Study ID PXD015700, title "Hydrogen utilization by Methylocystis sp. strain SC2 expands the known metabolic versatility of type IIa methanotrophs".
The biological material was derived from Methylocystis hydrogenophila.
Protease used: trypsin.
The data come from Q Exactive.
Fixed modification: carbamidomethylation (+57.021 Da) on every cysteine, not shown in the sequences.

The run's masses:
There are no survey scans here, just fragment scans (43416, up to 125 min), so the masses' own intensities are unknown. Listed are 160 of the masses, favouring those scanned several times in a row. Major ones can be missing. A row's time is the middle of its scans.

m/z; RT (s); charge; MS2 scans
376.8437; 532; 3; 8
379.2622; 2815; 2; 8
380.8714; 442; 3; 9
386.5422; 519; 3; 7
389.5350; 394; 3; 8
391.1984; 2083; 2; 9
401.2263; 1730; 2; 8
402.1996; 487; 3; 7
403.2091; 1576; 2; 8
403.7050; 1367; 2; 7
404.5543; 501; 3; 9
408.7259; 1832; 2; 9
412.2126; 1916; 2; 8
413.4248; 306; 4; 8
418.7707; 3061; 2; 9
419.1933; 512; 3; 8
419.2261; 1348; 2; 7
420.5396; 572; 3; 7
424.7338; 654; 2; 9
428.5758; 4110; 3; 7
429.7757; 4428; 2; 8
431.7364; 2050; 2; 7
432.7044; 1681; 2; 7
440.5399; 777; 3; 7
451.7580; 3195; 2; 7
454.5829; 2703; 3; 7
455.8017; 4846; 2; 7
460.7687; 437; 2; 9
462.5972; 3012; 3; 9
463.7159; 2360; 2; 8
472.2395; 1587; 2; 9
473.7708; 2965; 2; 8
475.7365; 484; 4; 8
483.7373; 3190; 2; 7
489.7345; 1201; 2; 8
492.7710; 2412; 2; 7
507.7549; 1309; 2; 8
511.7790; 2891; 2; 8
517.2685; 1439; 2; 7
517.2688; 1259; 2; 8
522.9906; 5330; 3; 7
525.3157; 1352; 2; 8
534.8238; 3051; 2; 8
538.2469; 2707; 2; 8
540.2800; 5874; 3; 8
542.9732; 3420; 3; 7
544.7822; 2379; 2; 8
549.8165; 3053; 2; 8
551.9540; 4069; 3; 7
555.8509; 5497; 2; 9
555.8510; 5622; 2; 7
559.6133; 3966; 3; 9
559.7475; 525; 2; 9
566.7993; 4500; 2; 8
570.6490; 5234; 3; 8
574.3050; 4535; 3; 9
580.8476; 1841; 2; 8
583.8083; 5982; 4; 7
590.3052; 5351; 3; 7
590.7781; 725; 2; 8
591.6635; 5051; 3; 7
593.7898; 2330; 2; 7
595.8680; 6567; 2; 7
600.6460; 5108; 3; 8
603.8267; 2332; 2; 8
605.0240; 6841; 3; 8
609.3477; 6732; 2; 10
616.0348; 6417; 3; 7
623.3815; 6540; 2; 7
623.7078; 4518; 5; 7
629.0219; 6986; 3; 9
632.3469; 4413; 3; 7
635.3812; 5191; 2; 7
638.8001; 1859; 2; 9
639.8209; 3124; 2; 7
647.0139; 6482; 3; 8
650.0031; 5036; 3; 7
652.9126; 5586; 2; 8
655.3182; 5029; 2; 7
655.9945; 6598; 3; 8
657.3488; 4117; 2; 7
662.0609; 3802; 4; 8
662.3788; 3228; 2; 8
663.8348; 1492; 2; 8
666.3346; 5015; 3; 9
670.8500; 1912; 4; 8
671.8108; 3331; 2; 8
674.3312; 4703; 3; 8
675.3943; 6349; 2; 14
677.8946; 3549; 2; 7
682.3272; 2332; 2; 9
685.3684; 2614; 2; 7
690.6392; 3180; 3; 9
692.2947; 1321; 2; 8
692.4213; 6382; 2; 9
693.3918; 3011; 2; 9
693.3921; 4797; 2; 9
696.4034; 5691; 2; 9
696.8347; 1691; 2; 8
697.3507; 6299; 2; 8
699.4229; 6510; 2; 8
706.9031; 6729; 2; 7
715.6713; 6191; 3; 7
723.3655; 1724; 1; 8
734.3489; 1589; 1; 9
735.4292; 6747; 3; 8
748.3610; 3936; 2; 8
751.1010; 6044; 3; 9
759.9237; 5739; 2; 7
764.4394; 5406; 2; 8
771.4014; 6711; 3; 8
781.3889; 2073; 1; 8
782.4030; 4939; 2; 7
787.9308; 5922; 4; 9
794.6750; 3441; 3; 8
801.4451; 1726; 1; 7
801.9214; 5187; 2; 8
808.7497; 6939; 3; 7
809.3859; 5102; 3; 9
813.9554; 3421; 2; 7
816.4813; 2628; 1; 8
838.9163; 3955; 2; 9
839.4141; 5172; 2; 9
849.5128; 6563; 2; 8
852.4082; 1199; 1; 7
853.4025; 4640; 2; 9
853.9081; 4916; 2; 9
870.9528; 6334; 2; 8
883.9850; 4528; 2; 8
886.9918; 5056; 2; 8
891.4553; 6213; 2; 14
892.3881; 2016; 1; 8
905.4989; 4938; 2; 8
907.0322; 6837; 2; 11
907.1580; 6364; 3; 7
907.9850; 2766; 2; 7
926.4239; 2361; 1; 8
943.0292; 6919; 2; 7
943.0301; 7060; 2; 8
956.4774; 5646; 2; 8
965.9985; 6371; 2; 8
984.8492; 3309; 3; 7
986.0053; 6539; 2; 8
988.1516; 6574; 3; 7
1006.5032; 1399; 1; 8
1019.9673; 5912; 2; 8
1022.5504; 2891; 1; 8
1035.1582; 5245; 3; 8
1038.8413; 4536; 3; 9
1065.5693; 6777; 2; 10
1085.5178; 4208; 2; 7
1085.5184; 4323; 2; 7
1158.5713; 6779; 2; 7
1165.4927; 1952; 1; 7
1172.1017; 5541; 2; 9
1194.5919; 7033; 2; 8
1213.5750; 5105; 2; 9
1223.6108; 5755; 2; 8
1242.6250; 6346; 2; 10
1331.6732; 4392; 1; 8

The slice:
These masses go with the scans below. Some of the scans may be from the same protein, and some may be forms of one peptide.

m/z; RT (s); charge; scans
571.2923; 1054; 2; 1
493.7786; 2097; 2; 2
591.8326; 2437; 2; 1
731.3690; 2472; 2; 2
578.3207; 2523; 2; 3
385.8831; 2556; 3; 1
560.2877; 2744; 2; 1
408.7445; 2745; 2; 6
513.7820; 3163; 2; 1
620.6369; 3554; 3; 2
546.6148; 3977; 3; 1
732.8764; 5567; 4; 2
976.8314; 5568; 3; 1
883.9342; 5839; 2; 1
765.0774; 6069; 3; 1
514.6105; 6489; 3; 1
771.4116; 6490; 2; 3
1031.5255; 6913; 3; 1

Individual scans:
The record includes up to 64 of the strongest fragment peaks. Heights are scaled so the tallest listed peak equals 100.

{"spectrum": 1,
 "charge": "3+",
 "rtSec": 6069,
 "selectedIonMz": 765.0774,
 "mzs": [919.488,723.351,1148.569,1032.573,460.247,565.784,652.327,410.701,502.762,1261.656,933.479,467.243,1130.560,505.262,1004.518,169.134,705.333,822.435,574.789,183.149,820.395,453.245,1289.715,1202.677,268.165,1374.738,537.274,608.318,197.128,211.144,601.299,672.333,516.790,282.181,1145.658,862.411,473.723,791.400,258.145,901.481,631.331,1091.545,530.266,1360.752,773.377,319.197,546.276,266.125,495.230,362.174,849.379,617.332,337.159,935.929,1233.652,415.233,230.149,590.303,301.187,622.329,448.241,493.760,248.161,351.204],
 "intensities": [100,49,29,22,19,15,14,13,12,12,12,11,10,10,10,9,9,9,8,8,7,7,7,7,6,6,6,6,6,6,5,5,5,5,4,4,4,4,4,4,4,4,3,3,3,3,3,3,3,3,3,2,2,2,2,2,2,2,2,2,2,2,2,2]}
Match: AGHAGTLDPLASGILPVAFGEATK
How sure: almost certain, 99%
Source protein: tRNA pseudouridine synthase B (truB, A0ABX6EJX5, Methylocystis rosea)
What each peak is: 248.161 -> y2 +TK, 319.197 -> y3 +A, 448.241 -> y4 +E, 505.262 -> y5 +G, 652.327 -> y6 +F, 822.435 -> y8 +VA, 919.488 -> y9 +P, 460.247 -> y9^2, 1032.573 -> y10 +L, 516.790 -> y10^2, 1145.658 -> y11 +I, 1202.677 -> y12 +G, 1289.715 -> y13 +S, 1360.752 -> y14 +A, 266.125 -> b3 +AGH, 337.159 -> b4 +A, 495.230 -> b6 +GT, 608.318 -> b7 +L, 362.174 -> b8^2 +D, 820.395 -> b9 +P, 410.701 -> b9^2, 933.479 -> b10 +L, 467.243 -> b10^2, 1004.518 -> b11 +A, 502.762 -> b11^2, 1091.545 -> b12 +S, 546.276 -> b12^2, 1148.569 -> b13 +G, 574.789 -> b13^2, 1261.656 -> b14 +I, 631.331 -> b14^2, 1374.738 -> b15 +L, 230.149 -> y2-H2O, 301.187 -> y3-H2O, 901.481 -> y9-H2O, 590.303 -> b7-H2O, 705.333 -> b8-H2O, 493.760 -> b11-H2O^2, 537.274 -> b12-H2O^2, 1130.560 -> b13-H2O, 565.784 -> b13-H2O^2, 622.329 -> b14-H2O^2, 1233.652 -> a14, 169.134 -> internal-PV-CO, 183.149 -> internal-PL-CO, 197.128 -> internal-PV, 211.144 -> internal-PL, 258.145 -> internal-SGI, 268.165 -> internal-PVA, 282.181 -> internal-PLA, 415.233 -> internal-PVAF, 601.299 -> internal-PVAFGE

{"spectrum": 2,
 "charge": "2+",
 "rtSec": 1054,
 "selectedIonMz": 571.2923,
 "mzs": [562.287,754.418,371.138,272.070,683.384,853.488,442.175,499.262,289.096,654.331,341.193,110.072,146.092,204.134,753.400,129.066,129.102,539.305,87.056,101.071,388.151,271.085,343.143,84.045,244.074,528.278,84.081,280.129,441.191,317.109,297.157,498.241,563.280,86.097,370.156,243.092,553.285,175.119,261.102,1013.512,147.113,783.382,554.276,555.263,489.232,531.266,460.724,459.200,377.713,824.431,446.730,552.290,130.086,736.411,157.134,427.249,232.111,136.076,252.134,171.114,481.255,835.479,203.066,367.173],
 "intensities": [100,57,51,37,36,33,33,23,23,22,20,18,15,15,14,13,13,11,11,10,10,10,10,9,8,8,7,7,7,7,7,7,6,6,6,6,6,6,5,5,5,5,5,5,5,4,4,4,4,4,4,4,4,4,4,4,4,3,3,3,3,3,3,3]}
Match: QCVAIAGTHGK
How sure: almost certain, 99%
Source protein: UDP-N-acetylmuramate--L-alanine ligase (murC, A0ABX6EK46, Methylocystis rosea)
What each peak is: 147.113 -> y1 +K, 204.134 -> y2 +G, 341.193 -> y3 +H, 499.262 -> y5 +GT, 683.384 -> y7 +IA, 754.418 -> y8 +A, 377.713 -> y8^2, 853.488 -> y9 +V, 427.249 -> y9^2, 1013.512 -> y10 +C, 289.096 -> b2 +QC, 459.200 -> b4 +VA, 498.241 -> b10^2, 129.102 -> y1-H2O, 130.086 -> y1-NH3, 481.255 -> y5-H2O, 552.290 -> y6-H2O, 736.411 -> y8-H2O, 835.479 -> y9-H2O, 271.085 -> b2-H2O, 272.070 -> b2-NH3, 370.156 -> b3-H2O, 371.138 -> b3-NH3, 441.191 -> b4-H2O, 442.175 -> b4-NH3, 554.276 -> b5-H2O, 555.263 -> b5-NH3, 783.382 -> b8-H2O, 460.724 -> b9-H2O^2, 489.232 -> b10-H2O^2, 101.071 -> a1, 261.102 -> a2, 562.287 -> precursor-H2O^2, 129.066 -> internal-AG, 171.114 -> internal-VA, 367.173 -> internal-AGTH, 84.045 -> immonium Q-NH3, 84.081 -> immonium K-NH3, 86.097 -> immonium L/I, 110.072 -> immonium H

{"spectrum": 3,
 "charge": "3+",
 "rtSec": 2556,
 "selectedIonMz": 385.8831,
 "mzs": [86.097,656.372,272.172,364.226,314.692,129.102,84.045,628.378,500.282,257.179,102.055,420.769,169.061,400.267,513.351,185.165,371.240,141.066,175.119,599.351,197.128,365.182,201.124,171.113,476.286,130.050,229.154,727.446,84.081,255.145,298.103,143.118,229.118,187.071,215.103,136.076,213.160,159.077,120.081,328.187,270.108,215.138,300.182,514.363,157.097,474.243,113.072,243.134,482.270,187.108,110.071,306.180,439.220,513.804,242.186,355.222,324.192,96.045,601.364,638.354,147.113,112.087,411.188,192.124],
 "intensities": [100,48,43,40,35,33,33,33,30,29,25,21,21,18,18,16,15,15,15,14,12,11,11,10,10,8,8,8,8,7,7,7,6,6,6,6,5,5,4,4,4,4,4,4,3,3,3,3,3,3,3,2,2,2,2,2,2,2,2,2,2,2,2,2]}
Match: EGELVDLKPR
How sure: almost certain, 99%
Source protein: tRNA pseudouridine synthase B (truB, A0ABX6EJX5, Methylocystis rosea)
What each peak is: 175.119 -> y1 +R, 272.172 -> y2 +P, 400.267 -> y3 +K, 513.351 -> y4 +L, 257.179 -> y4^2, 628.378 -> y5 +D, 314.692 -> y5^2, 727.446 -> y6 +V, 364.226 -> y6^2, 420.769 -> y7^2 +L, 513.804 -> y9^2 +GE, 187.071 -> b2 +EG, 255.145 -> y2-NH3, 192.124 -> y3-NH3^2, 306.180 -> y5-NH3^2, 355.222 -> y6-H2O^2, 476.286 -> y8-H2O^2, 169.061 -> b2-H2O, 298.103 -> b3-H2O, 411.188 -> b4-H2O, 102.055 -> a1, 159.077 -> a2, 185.165 -> internal-LV-CO, 187.108 -> internal-VD-CO, 201.124 -> internal-DL-CO, 213.160 -> internal-LV, 215.103 -> internal-VD, 215.138 -> internal-EL-CO, 229.118 -> internal-DL, 242.186 -> internal-LK, 243.134 -> internal-EL, 328.187 -> internal-LVD, 84.045 -> immonium E-H2O, 84.081 -> immonium K-NH3, 86.097 -> immonium L/I, 112.087 -> immonium R-NH3

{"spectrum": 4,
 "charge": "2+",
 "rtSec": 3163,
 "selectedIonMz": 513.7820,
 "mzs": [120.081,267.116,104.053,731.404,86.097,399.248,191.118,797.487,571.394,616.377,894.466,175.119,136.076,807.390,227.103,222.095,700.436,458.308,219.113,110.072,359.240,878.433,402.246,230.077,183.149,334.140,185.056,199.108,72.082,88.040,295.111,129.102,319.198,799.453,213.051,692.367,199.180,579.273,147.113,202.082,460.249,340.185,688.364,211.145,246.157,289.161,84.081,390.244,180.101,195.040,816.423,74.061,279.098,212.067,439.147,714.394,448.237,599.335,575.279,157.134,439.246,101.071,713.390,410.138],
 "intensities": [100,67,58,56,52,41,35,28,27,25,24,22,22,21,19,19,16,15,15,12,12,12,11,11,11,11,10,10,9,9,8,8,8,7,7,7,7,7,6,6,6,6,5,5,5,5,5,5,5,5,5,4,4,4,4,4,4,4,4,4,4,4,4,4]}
Match: DNPELVLAR
How sure: almost certain, 99%
Source protein: UDP-N-acetylmuramate--L-alanine ligase (murC, A0ABX6EK46, Methylocystis rosea)
What each peak is: 175.119 -> y1 +R, 246.157 -> y2 +A, 359.240 -> y3 +L, 458.308 -> y4 +V, 571.394 -> y5 +L, 700.436 -> y6 +E, 797.487 -> y7 +P, 399.248 -> y7^2, 230.077 -> b2 +DN, 390.244 -> y7-H2O^2, 212.067 -> b2-H2O, 213.051 -> b2-NH3, 439.147 -> b4-NH3, 88.040 -> a1, 202.082 -> a2, 340.185 -> internal-PEL, 72.082 -> immonium V, 86.097 -> immonium L/I
Probable co-eluting peptide: MYDTLLNR (2+), giving 289.161 -> y2, 295.111 -> b2, 402.246 -> y3, 410.138 -> b3, 616.377 -> y5, 731.404 -> y6, 894.466 -> y7

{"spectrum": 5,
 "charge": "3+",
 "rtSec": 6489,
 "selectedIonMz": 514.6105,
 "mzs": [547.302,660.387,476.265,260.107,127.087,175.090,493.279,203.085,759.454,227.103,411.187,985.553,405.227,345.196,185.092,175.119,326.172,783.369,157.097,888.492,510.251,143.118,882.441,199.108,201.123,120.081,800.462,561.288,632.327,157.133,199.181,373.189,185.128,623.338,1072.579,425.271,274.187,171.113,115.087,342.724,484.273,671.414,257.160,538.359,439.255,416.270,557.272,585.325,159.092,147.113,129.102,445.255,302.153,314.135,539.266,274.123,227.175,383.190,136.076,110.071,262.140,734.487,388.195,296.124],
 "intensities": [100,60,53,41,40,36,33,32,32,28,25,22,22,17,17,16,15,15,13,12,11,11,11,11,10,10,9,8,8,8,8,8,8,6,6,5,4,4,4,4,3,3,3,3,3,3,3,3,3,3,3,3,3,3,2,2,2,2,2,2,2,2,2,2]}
Match: AMGLPSPEVLAAMVR
How sure: almost certain, 99%
Source protein: UDP-N-acetylmuramate--L-alanine ligase (murC, A0ABX6EK46, Methylocystis rosea)
What each peak is: 175.119 -> y1 +R, 274.187 -> y2 +V, 405.227 -> y3 +M, 476.265 -> y4 +A, 547.302 -> y5 +A, 660.387 -> y6 +L, 759.454 -> y7 +V, 888.492 -> y8 +E, 985.553 -> y9 +P, 493.279 -> y9^2, 1072.579 -> y10 +S, 585.325 -> y11^2 +P, 203.085 -> b2 +AM, 260.107 -> b3 +G, 373.189 -> b4 +L, 557.272 -> b6 +PS, 783.369 -> b8 +PE, 882.441 -> b9 +V, 257.160 -> y2-NH3, 484.273 -> y9-H2O^2, 539.266 -> b6-H2O, 175.090 -> a2, 345.196 -> a4, 143.118 -> internal-GL-CO, 157.097 -> internal-PS-CO, 157.133 -> internal-LA-CO, 171.113 -> internal-GL, 185.092 -> internal-PS, 185.128 -> internal-LA, 199.108 -> internal-PE-CO, 227.103 -> internal-PE, 274.123 -> internal-AAM, 296.124 -> internal-SPE-H2O, 302.153 -> internal-MGL, 314.135 -> internal-SPE, 326.172 -> internal-PEV, 411.187 -> internal-PSPE, 439.255 -> internal-PEVL, 623.338 -> internal-PSPEVL

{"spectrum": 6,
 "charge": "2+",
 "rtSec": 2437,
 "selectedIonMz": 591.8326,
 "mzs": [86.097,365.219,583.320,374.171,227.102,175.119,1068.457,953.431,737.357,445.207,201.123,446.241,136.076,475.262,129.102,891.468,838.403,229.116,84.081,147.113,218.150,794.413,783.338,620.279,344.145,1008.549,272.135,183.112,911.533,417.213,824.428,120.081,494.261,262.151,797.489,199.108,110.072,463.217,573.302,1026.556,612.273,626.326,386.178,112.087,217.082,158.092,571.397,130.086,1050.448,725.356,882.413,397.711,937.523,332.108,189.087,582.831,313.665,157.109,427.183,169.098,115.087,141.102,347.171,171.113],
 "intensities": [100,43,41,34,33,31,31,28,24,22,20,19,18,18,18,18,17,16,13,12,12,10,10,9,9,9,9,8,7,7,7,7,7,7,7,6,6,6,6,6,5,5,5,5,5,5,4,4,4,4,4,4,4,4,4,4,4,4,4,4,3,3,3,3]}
Compared with scan 4, this peptide measures about 156.10 Da heavier. The peaks in common include scan 4's y1, y5 and y7. Moved by the same mass: scan 4's b2 to 386.178 (b3 here).
Match: RDNPELVLAR
How sure: almost certain, 99%
Source protein: UDP-N-acetylmuramate--L-alanine ligase (murC, A0ABX6EK46, Methylocystis rosea)
What each peak is: 175.119 -> y1 +R, 571.397 -> y5, 797.489 -> y7 +PE, 911.533 -> y8 +N, 1026.556 -> y9 +D, 272.135 -> b2 +RD, 386.178 -> b3 +N, 612.273 -> b5 +PE, 725.356 -> b6 +L, 824.428 -> b7 +V, 1008.549 -> b9 +LA, 157.109 -> y1-H2O, 158.092 -> y1-NH3, 582.831 -> precursor-H2O^2, 583.320 -> precursor-NH3^2, 86.097 -> immonium L/I, 112.087 -> immonium R-NH3
Probable co-eluting peptide: IDDTFDNVSR (2+), giving 229.116 -> b2, 262.151 -> y2, 344.145 -> b3, 475.262 -> y4, 737.357 -> y6, 838.403 -> y7, 953.431 -> y8, 1068.457 -> y9

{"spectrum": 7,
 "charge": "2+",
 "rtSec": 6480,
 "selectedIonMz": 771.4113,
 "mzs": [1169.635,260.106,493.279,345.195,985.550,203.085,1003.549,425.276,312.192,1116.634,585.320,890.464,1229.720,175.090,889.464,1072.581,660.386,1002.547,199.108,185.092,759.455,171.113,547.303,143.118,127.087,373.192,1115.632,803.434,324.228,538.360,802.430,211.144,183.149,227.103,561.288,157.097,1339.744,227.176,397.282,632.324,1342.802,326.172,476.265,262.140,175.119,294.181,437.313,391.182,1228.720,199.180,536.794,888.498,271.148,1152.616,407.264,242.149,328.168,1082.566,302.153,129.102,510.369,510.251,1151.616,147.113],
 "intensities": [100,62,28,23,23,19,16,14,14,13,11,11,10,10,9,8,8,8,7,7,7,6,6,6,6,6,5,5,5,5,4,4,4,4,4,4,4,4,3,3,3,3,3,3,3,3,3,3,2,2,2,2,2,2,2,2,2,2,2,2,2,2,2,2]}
Same neutral mass as scan 5, at another charge and at about the same time. The peaks in common include scan 5's y5, y6, y7, y8, y9, y9^2, y10 and y11^2.
Match: AMGLPSPEVLAAMVR
How sure: almost certain, 99%
Source protein: UDP-N-acetylmuramate--L-alanine ligase (murC, A0ABX6EK46, Methylocystis rosea)
What each peak is: 175.119 -> y1 +R, 476.265 -> y4 +AMV, 547.303 -> y5 +A, 660.386 -> y6 +L, 759.455 -> y7 +V, 888.498 -> y8 +E, 985.550 -> y9 +P, 493.279 -> y9^2, 1072.581 -> y10 +S, 536.794 -> y10^2, 1169.635 -> y11 +P, 585.320 -> y11^2, 1339.744 -> y13 +GL, 203.085 -> b2 +AM, 260.106 -> b3 +G, 373.192 -> b4 +L, 1151.616 -> y11-H2O, 1152.616 -> y11-NH3, 175.090 -> a2, 345.195 -> a4, 143.118 -> internal-GL-CO, 157.097 -> internal-PS-CO, 171.113 -> internal-GL, 183.149 -> internal-LP-CO, 185.092 -> internal-PS, 211.144 -> internal-LP, 227.103 -> internal-PE, 302.153 -> internal-MGL, 326.172 -> internal-PEV
Probable co-eluting peptide: TPILILSGLAGIEDK (2+), giving 147.113 -> y1, 199.108 -> b2, 262.140 -> y2, 312.192 -> b3, 391.182 -> y3, 425.276 -> b4, 538.360 -> b5, 561.288 -> y5, 632.324 -> y6, 802.430 -> y8, 889.464 -> y9, 1002.547 -> y10, 1115.632 -> y11, 1228.720 -> y12

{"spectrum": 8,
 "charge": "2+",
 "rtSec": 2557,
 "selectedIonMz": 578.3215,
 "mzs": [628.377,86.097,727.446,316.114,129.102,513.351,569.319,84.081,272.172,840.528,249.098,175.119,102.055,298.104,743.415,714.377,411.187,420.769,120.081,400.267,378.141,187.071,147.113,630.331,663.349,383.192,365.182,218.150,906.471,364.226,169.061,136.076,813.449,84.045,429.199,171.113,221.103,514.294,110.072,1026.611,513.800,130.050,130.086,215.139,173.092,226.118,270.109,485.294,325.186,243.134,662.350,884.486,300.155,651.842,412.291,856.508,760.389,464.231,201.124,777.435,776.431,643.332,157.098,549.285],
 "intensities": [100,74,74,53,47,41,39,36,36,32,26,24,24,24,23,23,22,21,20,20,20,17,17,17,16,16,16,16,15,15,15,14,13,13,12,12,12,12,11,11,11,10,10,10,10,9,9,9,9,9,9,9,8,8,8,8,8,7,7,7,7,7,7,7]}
The same neutral mass as scan 3, at another charge and at about the same time. Shared peaks include scan 3's y2, y3, y4, y5, y6, y6^2, y7^2 and y9^2.
Match: EGELVDLKPR
How sure: almost certain, 99%
Source protein: tRNA pseudouridine synthase B (truB, A0ABX6EJX5, Methylocystis rosea)
What each peak is: 175.119 -> y1 +R, 272.172 -> y2 +P, 400.267 -> y3 +K, 513.351 -> y4 +L, 628.377 -> y5 +D, 727.446 -> y6 +V, 364.226 -> y6^2, 840.528 -> y7 +L, 420.769 -> y7^2, 485.294 -> y8^2 +E, 513.800 -> y9^2 +G, 187.071 -> b2 +EG, 316.114 -> b3 +E, 429.199 -> b4 +L, 169.061 -> b2-H2O, 298.104 -> b3-H2O, 411.187 -> b4-H2O, 102.055 -> a1, 569.319 -> precursor-H2O^2, 215.139 -> internal-EL-CO, 243.134 -> internal-EL, 300.155 -> internal-GEL, 84.045 -> immonium E-H2O, 84.081 -> immonium K-NH3, 86.097 -> immonium L/I

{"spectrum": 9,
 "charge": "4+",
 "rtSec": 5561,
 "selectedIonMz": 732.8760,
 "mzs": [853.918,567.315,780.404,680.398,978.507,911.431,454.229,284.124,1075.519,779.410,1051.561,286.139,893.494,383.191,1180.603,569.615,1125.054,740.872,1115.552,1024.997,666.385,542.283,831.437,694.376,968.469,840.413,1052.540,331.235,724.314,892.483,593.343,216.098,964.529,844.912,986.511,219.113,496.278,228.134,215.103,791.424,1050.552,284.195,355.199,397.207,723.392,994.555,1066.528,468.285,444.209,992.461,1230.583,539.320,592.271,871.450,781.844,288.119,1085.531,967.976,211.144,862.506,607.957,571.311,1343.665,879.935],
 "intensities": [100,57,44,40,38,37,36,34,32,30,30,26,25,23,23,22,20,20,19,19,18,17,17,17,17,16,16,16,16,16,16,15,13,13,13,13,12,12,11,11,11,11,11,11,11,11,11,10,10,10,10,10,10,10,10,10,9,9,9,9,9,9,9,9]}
Match: LPADVAIVTNIDPEHLDHFHTFDAIK
How sure: almost certain, 99%
Source protein: UDP-N-acetylmuramate--L-alanine ligase (murC, A0ABX6EK46, Methylocystis rosea)
What each peak is: 331.235 -> y3 +AIK, 694.376 -> y6 +TFD, 831.437 -> y7 +H, 978.507 -> y8 +F, 1230.583 -> y10 +DH, 1343.665 -> y11 +L, 740.872 -> y12^2 +H, 853.918 -> y14^2 +PE, 569.615 -> y14^3, 911.431 -> y15^2 +D, 607.957 -> y15^3, 967.976 -> y16^2 +I, 1024.997 -> y17^2 +N, 1075.519 -> y18^2 +T, 1125.054 -> y19^2 +V, 211.144 -> b2 +LP, 397.207 -> b4 +AD, 496.278 -> b5 +V, 567.315 -> b6 +A, 680.398 -> b7 +I, 994.555 -> b10 +VTN, 844.912 -> y14-H2O^2, 862.506 -> b9-H2O, 468.285 -> a5, 539.320 -> a6, 215.103 -> internal-DV, 216.098 -> internal-TN, 228.134 -> internal-NI, 284.124 -> internal-PAD, 284.195 -> internal-VAI, 286.139 -> internal-ADV, 383.191 -> internal-PADV, 444.209 -> internal-TNID, 454.229 -> internal-PADVA, 592.271 -> internal-PEHLD, 968.469 -> y16^2+i

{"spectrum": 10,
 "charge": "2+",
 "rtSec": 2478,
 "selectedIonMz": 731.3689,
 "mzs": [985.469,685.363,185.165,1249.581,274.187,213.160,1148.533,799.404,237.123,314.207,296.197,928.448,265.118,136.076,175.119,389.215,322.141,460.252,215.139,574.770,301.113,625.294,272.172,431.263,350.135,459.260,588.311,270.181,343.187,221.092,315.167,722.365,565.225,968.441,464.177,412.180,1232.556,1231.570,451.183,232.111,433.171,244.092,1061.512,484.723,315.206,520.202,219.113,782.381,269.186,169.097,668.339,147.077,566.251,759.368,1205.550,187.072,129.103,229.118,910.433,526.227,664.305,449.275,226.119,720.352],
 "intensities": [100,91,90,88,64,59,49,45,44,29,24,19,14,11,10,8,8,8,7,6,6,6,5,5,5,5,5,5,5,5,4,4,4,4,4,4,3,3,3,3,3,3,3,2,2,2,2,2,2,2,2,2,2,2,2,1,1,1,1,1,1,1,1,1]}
Match: VITYGENPQADVR
How sure: almost certain, 99%
Source protein: UDP-N-acetylmuramate--L-alanine ligase (murC, A0ABX6EK46, Methylocystis rosea)
What each peak is: 175.119 -> y1 +R, 274.187 -> y2 +V, 389.215 -> y3 +D, 460.252 -> y4 +A, 588.311 -> y5 +Q, 685.363 -> y6 +P, 343.187 -> y6^2, 799.404 -> y7 +N, 928.448 -> y8 +E, 985.469 -> y9 +G, 1148.533 -> y10 +Y, 574.770 -> y10^2, 1249.581 -> y11 +T, 625.294 -> y11^2, 213.160 -> b2 +VI, 314.207 -> b3 +T, 668.339 -> y6-NH3, 782.381 -> y7-NH3, 910.433 -> y8-H2O, 968.441 -> y9-NH3, 484.723 -> y9-NH3^2, 566.251 -> y10-NH3^2, 1231.570 -> y11-H2O, 1232.556 -> y11-NH3, 296.197 -> b3-H2O, 459.260 -> b4-H2O, 759.368 -> b7-H2O, 185.165 -> a2, 722.365 -> precursor-H2O^2, 187.072 -> internal-GE, 215.139 -> internal-IT, 221.092 -> internal-YG, 226.119 -> internal-PQ, 237.123 -> internal-TY-CO, 244.092 -> internal-EN, 265.118 -> internal-TY, 301.113 -> internal-GEN, 322.141 -> internal-TYG, 350.135 -> internal-YGE, 412.180 -> internal-PQAD, 451.183 -> internal-TYGE, 464.177 -> internal-YGEN, 136.076 -> immonium Y

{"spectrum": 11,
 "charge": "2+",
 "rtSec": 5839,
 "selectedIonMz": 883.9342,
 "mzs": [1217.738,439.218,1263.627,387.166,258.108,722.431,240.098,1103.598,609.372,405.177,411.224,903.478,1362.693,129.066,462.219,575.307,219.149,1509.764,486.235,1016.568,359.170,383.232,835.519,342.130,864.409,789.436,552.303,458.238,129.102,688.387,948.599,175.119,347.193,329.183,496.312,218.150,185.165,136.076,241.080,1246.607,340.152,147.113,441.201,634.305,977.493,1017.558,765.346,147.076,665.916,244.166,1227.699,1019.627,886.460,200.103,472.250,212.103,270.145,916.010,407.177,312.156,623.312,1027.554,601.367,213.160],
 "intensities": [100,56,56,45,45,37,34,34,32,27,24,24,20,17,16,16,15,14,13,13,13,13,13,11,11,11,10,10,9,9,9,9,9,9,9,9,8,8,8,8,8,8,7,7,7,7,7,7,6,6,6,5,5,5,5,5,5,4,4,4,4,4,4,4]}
Match: EQFVCSLNTLLDEAK
How sure: almost certain, 99%
Source protein: Uncharacterized protein (EHO51_07500, A0A3G8M5C6, Methylocystis rosea)
What each peak is: 147.113 -> y1 +K, 218.150 -> y2 +A, 347.193 -> y3 +E, 462.219 -> y4 +D, 575.307 -> y5 +L, 688.387 -> y6 +L, 789.436 -> y7 +T, 903.478 -> y8 +N, 1016.568 -> y9 +L, 1103.598 -> y10 +S, 552.303 -> y10^2, 1263.627 -> y11 +C, 1362.693 -> y12 +V, 1509.764 -> y13 +F, 258.108 -> b2 +EQ, 405.177 -> b3 +F, 129.102 -> y1-H2O, 329.183 -> y3-H2O, 886.460 -> y8-NH3, 1246.607 -> y11-NH3, 623.312 -> y11-H2O^2, 240.098 -> b2-H2O, 241.080 -> b2-NH3, 387.166 -> b3-H2O, 486.235 -> b4-H2O, 407.177 -> internal-FVC

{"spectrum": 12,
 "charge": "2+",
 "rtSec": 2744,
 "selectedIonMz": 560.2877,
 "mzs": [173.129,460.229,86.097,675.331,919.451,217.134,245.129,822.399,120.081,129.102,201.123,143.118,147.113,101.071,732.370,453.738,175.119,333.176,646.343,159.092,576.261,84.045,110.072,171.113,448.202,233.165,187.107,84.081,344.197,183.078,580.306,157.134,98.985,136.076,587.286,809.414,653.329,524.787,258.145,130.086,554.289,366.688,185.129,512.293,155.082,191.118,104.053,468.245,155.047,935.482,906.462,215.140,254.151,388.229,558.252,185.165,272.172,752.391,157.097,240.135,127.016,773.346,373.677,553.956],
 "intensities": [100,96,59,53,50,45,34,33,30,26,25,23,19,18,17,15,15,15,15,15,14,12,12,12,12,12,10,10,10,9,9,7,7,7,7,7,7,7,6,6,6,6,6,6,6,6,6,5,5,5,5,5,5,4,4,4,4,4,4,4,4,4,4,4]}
Match: TVPFVQDGEK
How sure: almost certain, 99%
Source protein: tRNA pseudouridine synthase B (truB, A0ABX6EJX5, Methylocystis rosea)
What each peak is: 147.113 -> y1 +K, 333.176 -> y3 +GE, 448.202 -> y4 +D, 576.261 -> y5 +Q, 675.331 -> y6 +V, 822.399 -> y7 +F, 919.451 -> y8 +P, 460.229 -> y8^2, 201.123 -> b2 +TV, 129.102 -> y1-H2O, 130.086 -> y1-NH3, 258.145 -> y2-H2O, 558.252 -> y5-H2O, 173.129 -> a2, 217.134 -> internal-PF-CO, 245.129 -> internal-PF, 344.197 -> internal-VPF, 587.286 -> internal-PFVQD, 84.045 -> immonium E-H2O, 84.081 -> immonium K-NH3, 101.071 -> immonium Q, 120.081 -> immonium F

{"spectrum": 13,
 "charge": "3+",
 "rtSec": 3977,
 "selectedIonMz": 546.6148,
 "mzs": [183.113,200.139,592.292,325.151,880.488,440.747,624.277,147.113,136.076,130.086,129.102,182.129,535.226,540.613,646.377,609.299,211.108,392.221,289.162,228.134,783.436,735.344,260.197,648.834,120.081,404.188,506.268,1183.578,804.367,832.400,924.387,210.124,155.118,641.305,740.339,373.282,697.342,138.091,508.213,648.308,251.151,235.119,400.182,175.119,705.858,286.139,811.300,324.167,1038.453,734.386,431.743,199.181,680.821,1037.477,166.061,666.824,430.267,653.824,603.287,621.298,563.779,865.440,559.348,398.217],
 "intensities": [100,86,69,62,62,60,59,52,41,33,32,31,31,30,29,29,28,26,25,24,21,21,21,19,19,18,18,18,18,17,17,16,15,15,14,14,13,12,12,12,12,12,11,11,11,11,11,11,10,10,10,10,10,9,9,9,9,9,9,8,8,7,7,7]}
Match: QVNLGDMPHSADILK
How sure: almost certain, 99%
Source protein: Uncharacterized protein (EHO51_07500, A0A3G8M5C6, Methylocystis rosea)
What each peak is: 147.113 -> y1 +K, 260.197 -> y2 +L, 373.282 -> y3 +I, 559.348 -> y5 +AD, 646.377 -> y6 +S, 783.436 -> y7 +H, 392.221 -> y7^2, 880.488 -> y8 +P, 440.747 -> y8^2, 506.268 -> y9^2 +M, 563.779 -> y10^2 +D, 1183.578 -> y11 +G, 592.292 -> y11^2, 648.834 -> y12^2 +L, 705.858 -> y13^2 +N, 228.134 -> b2 +QV, 129.102 -> y1-H2O, 130.086 -> y1-NH3, 431.743 -> y8-H2O^2, 697.342 -> y13-NH3^2, 210.124 -> b2-H2O, 211.108 -> b2-NH3, 324.167 -> b3-H2O, 325.151 -> b3-NH3, 609.299 -> b6-H2O, 740.339 -> b7-H2O, 624.277 -> b12-H2O^2, 680.821 -> b13-H2O^2, 200.139 -> a2, 540.613 -> precursor-H2O^3, 235.119 -> internal-PH, 286.139 -> internal-LGD, 400.182 -> internal-NLGD, 508.213 -> internal-PHSAD, 621.298 -> internal-PHSADI

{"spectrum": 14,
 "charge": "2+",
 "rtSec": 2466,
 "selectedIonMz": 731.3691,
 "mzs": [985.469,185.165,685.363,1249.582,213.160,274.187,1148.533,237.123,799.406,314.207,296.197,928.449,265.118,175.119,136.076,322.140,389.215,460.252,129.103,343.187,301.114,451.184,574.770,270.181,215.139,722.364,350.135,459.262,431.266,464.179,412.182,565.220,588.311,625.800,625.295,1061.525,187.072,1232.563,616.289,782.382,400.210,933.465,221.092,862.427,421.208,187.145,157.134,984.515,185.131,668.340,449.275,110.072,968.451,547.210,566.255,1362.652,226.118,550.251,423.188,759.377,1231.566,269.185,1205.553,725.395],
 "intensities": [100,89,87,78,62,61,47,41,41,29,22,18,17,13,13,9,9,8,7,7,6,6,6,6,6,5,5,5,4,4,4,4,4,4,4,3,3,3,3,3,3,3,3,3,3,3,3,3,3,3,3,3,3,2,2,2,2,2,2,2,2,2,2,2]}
Same precursor as scan 10 and at about the same time. Shared peaks include that scan's y6^2, y7, y8, y9, y10, y10^2, y11 and y11^2.
Match: VITYGENPQADVR
How sure: almost certain, 99%
Source protein: UDP-N-acetylmuramate--L-alanine ligase (murC, A0ABX6EK46, Methylocystis rosea)
What each peak is: 175.119 -> y1 +R, 274.187 -> y2 +V, 389.215 -> y3 +D, 460.252 -> y4 +A, 588.311 -> y5 +Q, 685.363 -> y6 +P, 343.187 -> y6^2, 799.406 -> y7 +N, 400.210 -> y7^2, 928.449 -> y8 +E, 985.469 -> y9 +G, 1148.533 -> y10 +Y, 574.770 -> y10^2, 1249.582 -> y11 +T, 625.295 -> y11^2, 213.160 -> b2 +VI, 314.207 -> b3 +T, 668.340 -> y6-NH3, 782.382 -> y7-NH3, 968.451 -> y9-NH3, 566.255 -> y10-NH3^2, 1231.566 -> y11-H2O, 1232.563 -> y11-NH3, 616.289 -> y11-H2O^2, 296.197 -> b3-H2O, 459.262 -> b4-H2O, 185.165 -> a2, 722.364 -> precursor-H2O^2, 187.072 -> internal-GE, 187.145 -> internal-IT-CO, 215.139 -> internal-IT, 221.092 -> internal-YG, 226.118 -> internal-PQ, 237.123 -> internal-TY-CO, 265.118 -> internal-TY, 301.114 -> internal-GEN, 322.140 -> internal-TYG, 350.135 -> internal-YGE, 412.182 -> internal-PQAD, 451.184 -> internal-TYGE, 464.179 -> internal-YGEN, 136.076 -> immonium Y, 625.800 -> y11^2+i

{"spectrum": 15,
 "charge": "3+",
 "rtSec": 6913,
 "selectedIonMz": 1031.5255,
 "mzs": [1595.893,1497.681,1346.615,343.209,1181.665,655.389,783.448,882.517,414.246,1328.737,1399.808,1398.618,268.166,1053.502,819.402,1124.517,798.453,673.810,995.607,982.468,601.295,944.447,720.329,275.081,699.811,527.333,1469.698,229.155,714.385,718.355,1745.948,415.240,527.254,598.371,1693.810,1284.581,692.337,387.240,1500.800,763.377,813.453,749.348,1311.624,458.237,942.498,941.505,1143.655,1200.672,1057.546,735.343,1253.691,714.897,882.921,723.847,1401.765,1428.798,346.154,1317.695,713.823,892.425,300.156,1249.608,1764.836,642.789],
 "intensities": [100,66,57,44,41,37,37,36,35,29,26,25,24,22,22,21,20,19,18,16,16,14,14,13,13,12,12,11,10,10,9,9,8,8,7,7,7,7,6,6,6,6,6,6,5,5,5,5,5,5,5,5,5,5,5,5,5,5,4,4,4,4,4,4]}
Match: DAPHEGIVYAACGGVPVAFGEIVQGALAPAR
How sure: almost certain, 99%
Source protein: tRNA pseudouridine synthase B (truB, A0ABX6EJX5, Methylocystis rosea)
What each peak is: 343.209 -> y3 +PAR, 414.246 -> y4 +A, 527.333 -> y5 +L, 598.371 -> y6 +A, 655.389 -> y7 +G, 783.448 -> y8 +Q, 882.517 -> y9 +V, 995.607 -> y10 +I, 1181.665 -> y12 +GE, 1328.737 -> y13 +F, 1595.893 -> y16 +PVA, 798.453 -> y16^2, 720.329 -> b7, 819.402 -> b8 +V, 982.468 -> b9 +Y, 1053.502 -> b10 +A, 527.254 -> b10^2, 1284.581 -> b12 +AC, 642.789 -> b12^2, 1398.618 -> b14 +GG, 699.811 -> b14^2, 1497.681 -> b15 +V, 749.348 -> b15^2, 1693.810 -> b17 +PV, 1764.836 -> b18 +A, 882.921 -> b18^2, 692.337 -> a7, 268.166 -> internal-PVA, 275.081 -> internal-CGG, 300.156 -> internal-EGI, 601.295 -> internal-PVAFGE

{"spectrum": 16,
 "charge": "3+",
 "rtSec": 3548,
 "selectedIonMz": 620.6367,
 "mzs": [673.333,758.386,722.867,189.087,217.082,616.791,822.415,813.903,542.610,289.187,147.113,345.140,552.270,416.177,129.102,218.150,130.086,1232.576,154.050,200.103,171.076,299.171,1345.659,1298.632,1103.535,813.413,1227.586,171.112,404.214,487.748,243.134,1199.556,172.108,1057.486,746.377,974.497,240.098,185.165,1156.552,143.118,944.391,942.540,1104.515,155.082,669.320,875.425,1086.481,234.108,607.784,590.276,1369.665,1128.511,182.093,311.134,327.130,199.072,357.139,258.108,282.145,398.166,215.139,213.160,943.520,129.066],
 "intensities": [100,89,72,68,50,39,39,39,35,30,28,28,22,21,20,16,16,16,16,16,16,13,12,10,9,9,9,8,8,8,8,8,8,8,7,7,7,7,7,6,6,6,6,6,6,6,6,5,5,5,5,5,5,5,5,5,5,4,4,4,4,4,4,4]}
Match: SEQAVLEEVERGEDAAK
How sure: almost certain, 99%
Source protein: PA2169 family four-helix-bundle protein (F7D13_15465, A0ABX6EMV2, Methylocystis rosea)
What each peak is: 147.113 -> y1 +K, 218.150 -> y2 +A, 289.187 -> y3 +A, 404.214 -> y4 +D, 590.276 -> y6 +GE, 746.377 -> y7 +R, 875.425 -> y8 +E, 974.497 -> y9 +V, 487.748 -> y9^2, 1103.535 -> y10 +E, 552.270 -> y10^2, 1232.576 -> y11 +E, 616.791 -> y11^2, 1345.659 -> y12 +L, 673.333 -> y12^2, 722.867 -> y13^2 +V, 758.386 -> y14^2 +A, 822.415 -> y15^2 +Q, 217.082 -> b2 +SE, 345.140 -> b3 +Q, 416.177 -> b4 +A, 129.102 -> y1-H2O, 130.086 -> y1-NH3, 607.784 -> y11-H2O^2, 813.413 -> y15-H2O^2, 813.903 -> y15-NH3^2, 199.072 -> b2-H2O, 327.130 -> b3-H2O, 398.166 -> b4-H2O, 189.087 -> a2, 143.118 -> internal-AV-CO, 171.112 -> internal-AV, 172.108 -> internal-QA-CO, 185.165 -> internal-VL-CO, 200.103 -> internal-QA, 213.160 -> internal-VL, 215.139 -> internal-LE-CO, 240.098 -> internal-EQ-H2O, 243.134 -> internal-LE, 258.108 -> internal-EQ, 299.171 -> internal-QAV

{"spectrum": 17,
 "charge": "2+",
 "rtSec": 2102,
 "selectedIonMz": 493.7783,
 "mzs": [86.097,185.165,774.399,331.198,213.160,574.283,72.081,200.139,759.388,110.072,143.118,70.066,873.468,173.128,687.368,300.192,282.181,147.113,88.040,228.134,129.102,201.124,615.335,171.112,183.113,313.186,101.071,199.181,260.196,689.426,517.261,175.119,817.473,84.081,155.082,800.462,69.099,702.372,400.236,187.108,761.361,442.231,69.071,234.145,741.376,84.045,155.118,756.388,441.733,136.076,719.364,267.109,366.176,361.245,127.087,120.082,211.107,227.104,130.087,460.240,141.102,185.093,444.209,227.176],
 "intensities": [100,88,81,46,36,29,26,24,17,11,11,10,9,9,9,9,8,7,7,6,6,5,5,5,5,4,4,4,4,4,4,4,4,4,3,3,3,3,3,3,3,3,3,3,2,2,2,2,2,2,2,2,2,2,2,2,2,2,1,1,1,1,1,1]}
Match: IVSLGGEPSK
How sure: almost certain, 99%
Source protein: PA2169 family four-helix-bundle protein (F7D13_15465, A0ABX6EMV2, Methylocystis rosea)
What each peak is: 147.113 -> y1 +K, 234.145 -> y2 +S, 331.198 -> y3 +P, 460.240 -> y4 +E, 517.261 -> y5 +G, 574.283 -> y6 +G, 687.368 -> y7 +L, 774.399 -> y8 +S, 873.468 -> y9 +V, 213.160 -> b2 +IV, 300.192 -> b3 +S, 129.102 -> y1-H2O, 130.087 -> y1-NH3, 313.186 -> y3-H2O, 442.231 -> y4-H2O, 756.388 -> y8-H2O, 282.181 -> b3-H2O, 185.165 -> a2, 143.118 -> internal-LG-CO, 171.112 -> internal-LG, 173.128 -> internal-SL-CO, 183.113 -> internal-SL-H2O, 185.093 -> internal-PS, 187.108 -> internal-VS, 201.124 -> internal-SL, 227.104 -> internal-EP, 228.134 -> internal-LGG, 70.066 -> immonium P, 72.081 -> immonium V, 84.045 -> immonium E-H2O, 84.081 -> immonium K-NH3, 86.097 -> immonium L/I

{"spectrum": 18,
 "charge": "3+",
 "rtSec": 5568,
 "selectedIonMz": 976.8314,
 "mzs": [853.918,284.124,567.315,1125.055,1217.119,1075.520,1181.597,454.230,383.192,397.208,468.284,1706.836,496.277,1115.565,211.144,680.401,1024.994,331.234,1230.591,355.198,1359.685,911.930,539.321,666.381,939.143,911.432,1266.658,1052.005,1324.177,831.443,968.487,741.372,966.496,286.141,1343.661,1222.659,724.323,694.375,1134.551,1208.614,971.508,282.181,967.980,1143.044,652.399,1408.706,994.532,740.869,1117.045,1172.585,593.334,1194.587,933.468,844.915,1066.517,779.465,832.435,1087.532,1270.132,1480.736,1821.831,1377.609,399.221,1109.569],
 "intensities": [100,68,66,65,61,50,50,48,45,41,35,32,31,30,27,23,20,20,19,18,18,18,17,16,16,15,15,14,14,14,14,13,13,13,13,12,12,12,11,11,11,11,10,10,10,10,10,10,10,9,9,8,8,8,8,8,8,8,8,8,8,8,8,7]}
The same neutral mass as scan 9, at another charge and at about the same time. Shared peaks include scan 9's y11, y12^2, y14^2, y15^2, y16^2, y17^2, y18^2 and y19^2.
Match: LPADVAIVTNIDPEHLDHFHTFDAIK
How sure: almost certain, 99%
Source protein: UDP-N-acetylmuramate--L-alanine ligase (murC, A0ABX6EK46, Methylocystis rosea)
What each peak is: 331.234 -> y3 +AIK, 593.334 -> y5 +FD, 694.375 -> y6 +T, 831.443 -> y7 +H, 1115.565 -> y9 +HF, 1230.591 -> y10 +D, 1343.661 -> y11 +L, 1480.736 -> y12 +H, 740.869 -> y12^2, 1706.836 -> y14 +PE, 853.918 -> y14^2, 911.432 -> y15^2 +D, 967.980 -> y16^2 +I, 1024.994 -> y17^2 +N, 1075.520 -> y18^2 +T, 1125.055 -> y19^2 +V, 1181.597 -> y20^2 +I, 1217.119 -> y21^2 +A, 1266.658 -> y22^2 +V, 1324.177 -> y23^2 +D, 1359.685 -> y24^2 +A, 939.143 -> y25^3 +P, 211.144 -> b2 +LP, 282.181 -> b3 +A, 397.208 -> b4 +D, 496.277 -> b5 +V, 567.315 -> b6 +A, 680.401 -> b7 +I, 779.465 -> b8 +V, 1222.659 -> b12, 844.915 -> y14-H2O^2, 1066.517 -> y18-H2O^2, 1172.585 -> y20-H2O^2, 1208.614 -> y21-NH3^2, 468.284 -> a5, 539.321 -> a6, 652.399 -> a7, 284.124 -> internal-PAD, 286.141 -> internal-ADV, 383.192 -> internal-PADV, 399.221 -> internal-DVAI, 454.230 -> internal-PADVA, 741.372 -> y12^2+i, 911.930 -> y15^2+i, 968.487 -> y16^2+i

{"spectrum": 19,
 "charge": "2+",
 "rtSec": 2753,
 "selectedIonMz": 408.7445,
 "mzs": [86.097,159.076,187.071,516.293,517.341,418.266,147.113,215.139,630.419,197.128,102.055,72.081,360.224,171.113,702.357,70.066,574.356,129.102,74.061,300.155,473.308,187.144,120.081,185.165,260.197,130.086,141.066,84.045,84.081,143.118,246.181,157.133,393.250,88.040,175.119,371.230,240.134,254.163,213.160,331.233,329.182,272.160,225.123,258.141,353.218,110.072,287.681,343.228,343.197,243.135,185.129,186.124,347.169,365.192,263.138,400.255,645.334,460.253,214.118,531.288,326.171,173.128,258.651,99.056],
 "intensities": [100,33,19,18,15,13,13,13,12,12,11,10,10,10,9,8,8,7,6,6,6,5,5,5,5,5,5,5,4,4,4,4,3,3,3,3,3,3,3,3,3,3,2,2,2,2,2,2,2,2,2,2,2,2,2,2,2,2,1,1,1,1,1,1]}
Match: DALVSAIK
How sure: almost certain, 99%
Source protein: UDP-N-acetylmuramate--L-alanine ligase (murC, A0ABX6EK46, Methylocystis rosea)
What each peak is: 147.113 -> y1 +K, 260.197 -> y2 +I, 331.233 -> y3 +A, 418.266 -> y4 +S, 630.419 -> y6 +LV, 187.071 -> b2 +DA, 300.155 -> b3 +L, 129.102 -> y1-H2O, 130.086 -> y1-NH3, 400.255 -> y4-H2O, 88.040 -> a1, 159.076 -> a2, 272.160 -> a3, 157.133 -> internal-AL-CO, 185.129 -> internal-AL, 185.165 -> internal-LV-CO, 213.160 -> internal-LV, 371.230 -> internal-ALVS, 72.081 -> immonium V, 84.081 -> immonium K-NH3, 86.097 -> immonium L/I

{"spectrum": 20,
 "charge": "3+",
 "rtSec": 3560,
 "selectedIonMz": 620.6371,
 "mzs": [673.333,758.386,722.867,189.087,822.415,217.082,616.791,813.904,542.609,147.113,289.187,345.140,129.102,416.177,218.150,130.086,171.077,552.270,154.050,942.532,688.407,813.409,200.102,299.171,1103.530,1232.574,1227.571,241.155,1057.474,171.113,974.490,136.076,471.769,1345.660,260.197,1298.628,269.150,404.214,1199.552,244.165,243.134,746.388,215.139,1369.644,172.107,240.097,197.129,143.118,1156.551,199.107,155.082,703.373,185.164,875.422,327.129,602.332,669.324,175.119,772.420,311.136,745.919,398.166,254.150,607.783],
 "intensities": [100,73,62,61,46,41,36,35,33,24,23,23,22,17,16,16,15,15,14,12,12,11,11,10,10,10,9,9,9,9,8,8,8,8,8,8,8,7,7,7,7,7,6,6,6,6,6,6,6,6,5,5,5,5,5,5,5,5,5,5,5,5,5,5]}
The same precursor as scan 16 and at about the same time. Shared peaks include scan 16's y10^2, y11, y11^2, y12, y12^2, y13^2, y14^2 and y15^2.
Match: SEQAVLEEVERGEDAAK
How sure: almost certain, 99%
Source protein: PA2169 family four-helix-bundle protein (F7D13_15465, A0ABX6EMV2, Methylocystis rosea)
What each peak is: 147.113 -> y1 +K, 218.150 -> y2 +A, 289.187 -> y3 +A, 404.214 -> y4 +D, 875.422 -> y8, 974.490 -> y9 +V, 1103.530 -> y10 +E, 552.270 -> y10^2, 1232.574 -> y11 +E, 616.791 -> y11^2, 1345.660 -> y12 +L, 673.333 -> y12^2, 722.867 -> y13^2 +V, 758.386 -> y14^2 +A, 822.415 -> y15^2 +Q, 217.082 -> b2 +SE, 345.140 -> b3 +Q, 416.177 -> b4 +A, 129.102 -> y1-H2O, 130.086 -> y1-NH3, 607.783 -> y11-H2O^2, 813.409 -> y15-H2O^2, 813.904 -> y15-NH3^2, 327.129 -> b3-H2O, 398.166 -> b4-H2O, 189.087 -> a2, 143.118 -> internal-AV-CO, 171.113 -> internal-AV, 172.107 -> internal-QA-CO, 200.102 -> internal-QA, 215.139 -> internal-LE-CO, 243.134 -> internal-LE, 299.171 -> internal-QAV

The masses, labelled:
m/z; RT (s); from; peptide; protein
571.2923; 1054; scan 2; QCVAIAGTHGK; murC
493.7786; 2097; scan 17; IVSLGGEPSK; PA2169 family four-helix-bundle protein (A0ABX6EMV2)
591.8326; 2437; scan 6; RDNPELVLAR; murC
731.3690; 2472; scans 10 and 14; VITYGENPQADVR; murC
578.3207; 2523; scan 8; EGELVDLKPR; truB
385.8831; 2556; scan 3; EGELVDLKPR; truB
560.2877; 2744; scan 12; TVPFVQDGEK; truB
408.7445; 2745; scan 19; DALVSAIK; murC
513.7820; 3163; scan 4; DNPELVLAR; murC
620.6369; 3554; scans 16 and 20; SEQAVLEEVERGEDAAK; PA2169 family four-helix-bundle protein (A0ABX6EMV2)
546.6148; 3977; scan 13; QVNLGDMPHSADILK; Uncharacterized protein (A0A3G8M5C6)
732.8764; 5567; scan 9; LPADVAIVTNIDPEHLDHFHTFDAIK; murC
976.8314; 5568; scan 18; LPADVAIVTNIDPEHLDHFHTFDAIK; murC
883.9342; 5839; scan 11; EQFVCSLNTLLDEAK; Uncharacterized protein (A0A3G8M5C6)
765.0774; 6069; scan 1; AGHAGTLDPLASGILPVAFGEATK; truB
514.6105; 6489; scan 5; AMGLPSPEVLAAMVR; murC
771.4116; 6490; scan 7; AMGLPSPEVLAAMVR; murC
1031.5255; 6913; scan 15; DAPHEGIVYAACGGVPVAFGEIVQGALAPAR; truB

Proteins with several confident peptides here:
- Scans 1, 3, 8, 12 and 15: 4 peptides of tRNA pseudouridine synthase B (truB, A0ABX6EJX5, Methylocystis rosea). These scans cover residues 41-74, 142-151 and 264-294 of its 300 residues.
- Scans 2, 4, 5, 6, 7, 9, 10, 14, 18 and 19: 7 peptides of UDP-N-acetylmuramate--L-alanine ligase (murC, A0ABX6EK46, Methylocystis rosea). These scans cover residues 78-87, 108-118, 173-198, 235-247, 407-414 and 421-435 of its 468 residues.
- Scans 11 and 13: 2 peptides of Uncharacterized protein (EHO51_07500, A0A3G8M5C6, Methylocystis rosea). These scans cover residues 117-131 and 199-213 of its 278 residues.
- Scans 16, 17 and 20: 2 peptides of PA2169 family four-helix-bundle protein (F7D13_15465, A0ABX6EMV2, Methylocystis rosea). These scans cover residues 58-67 and 90-106 of its 146 residues.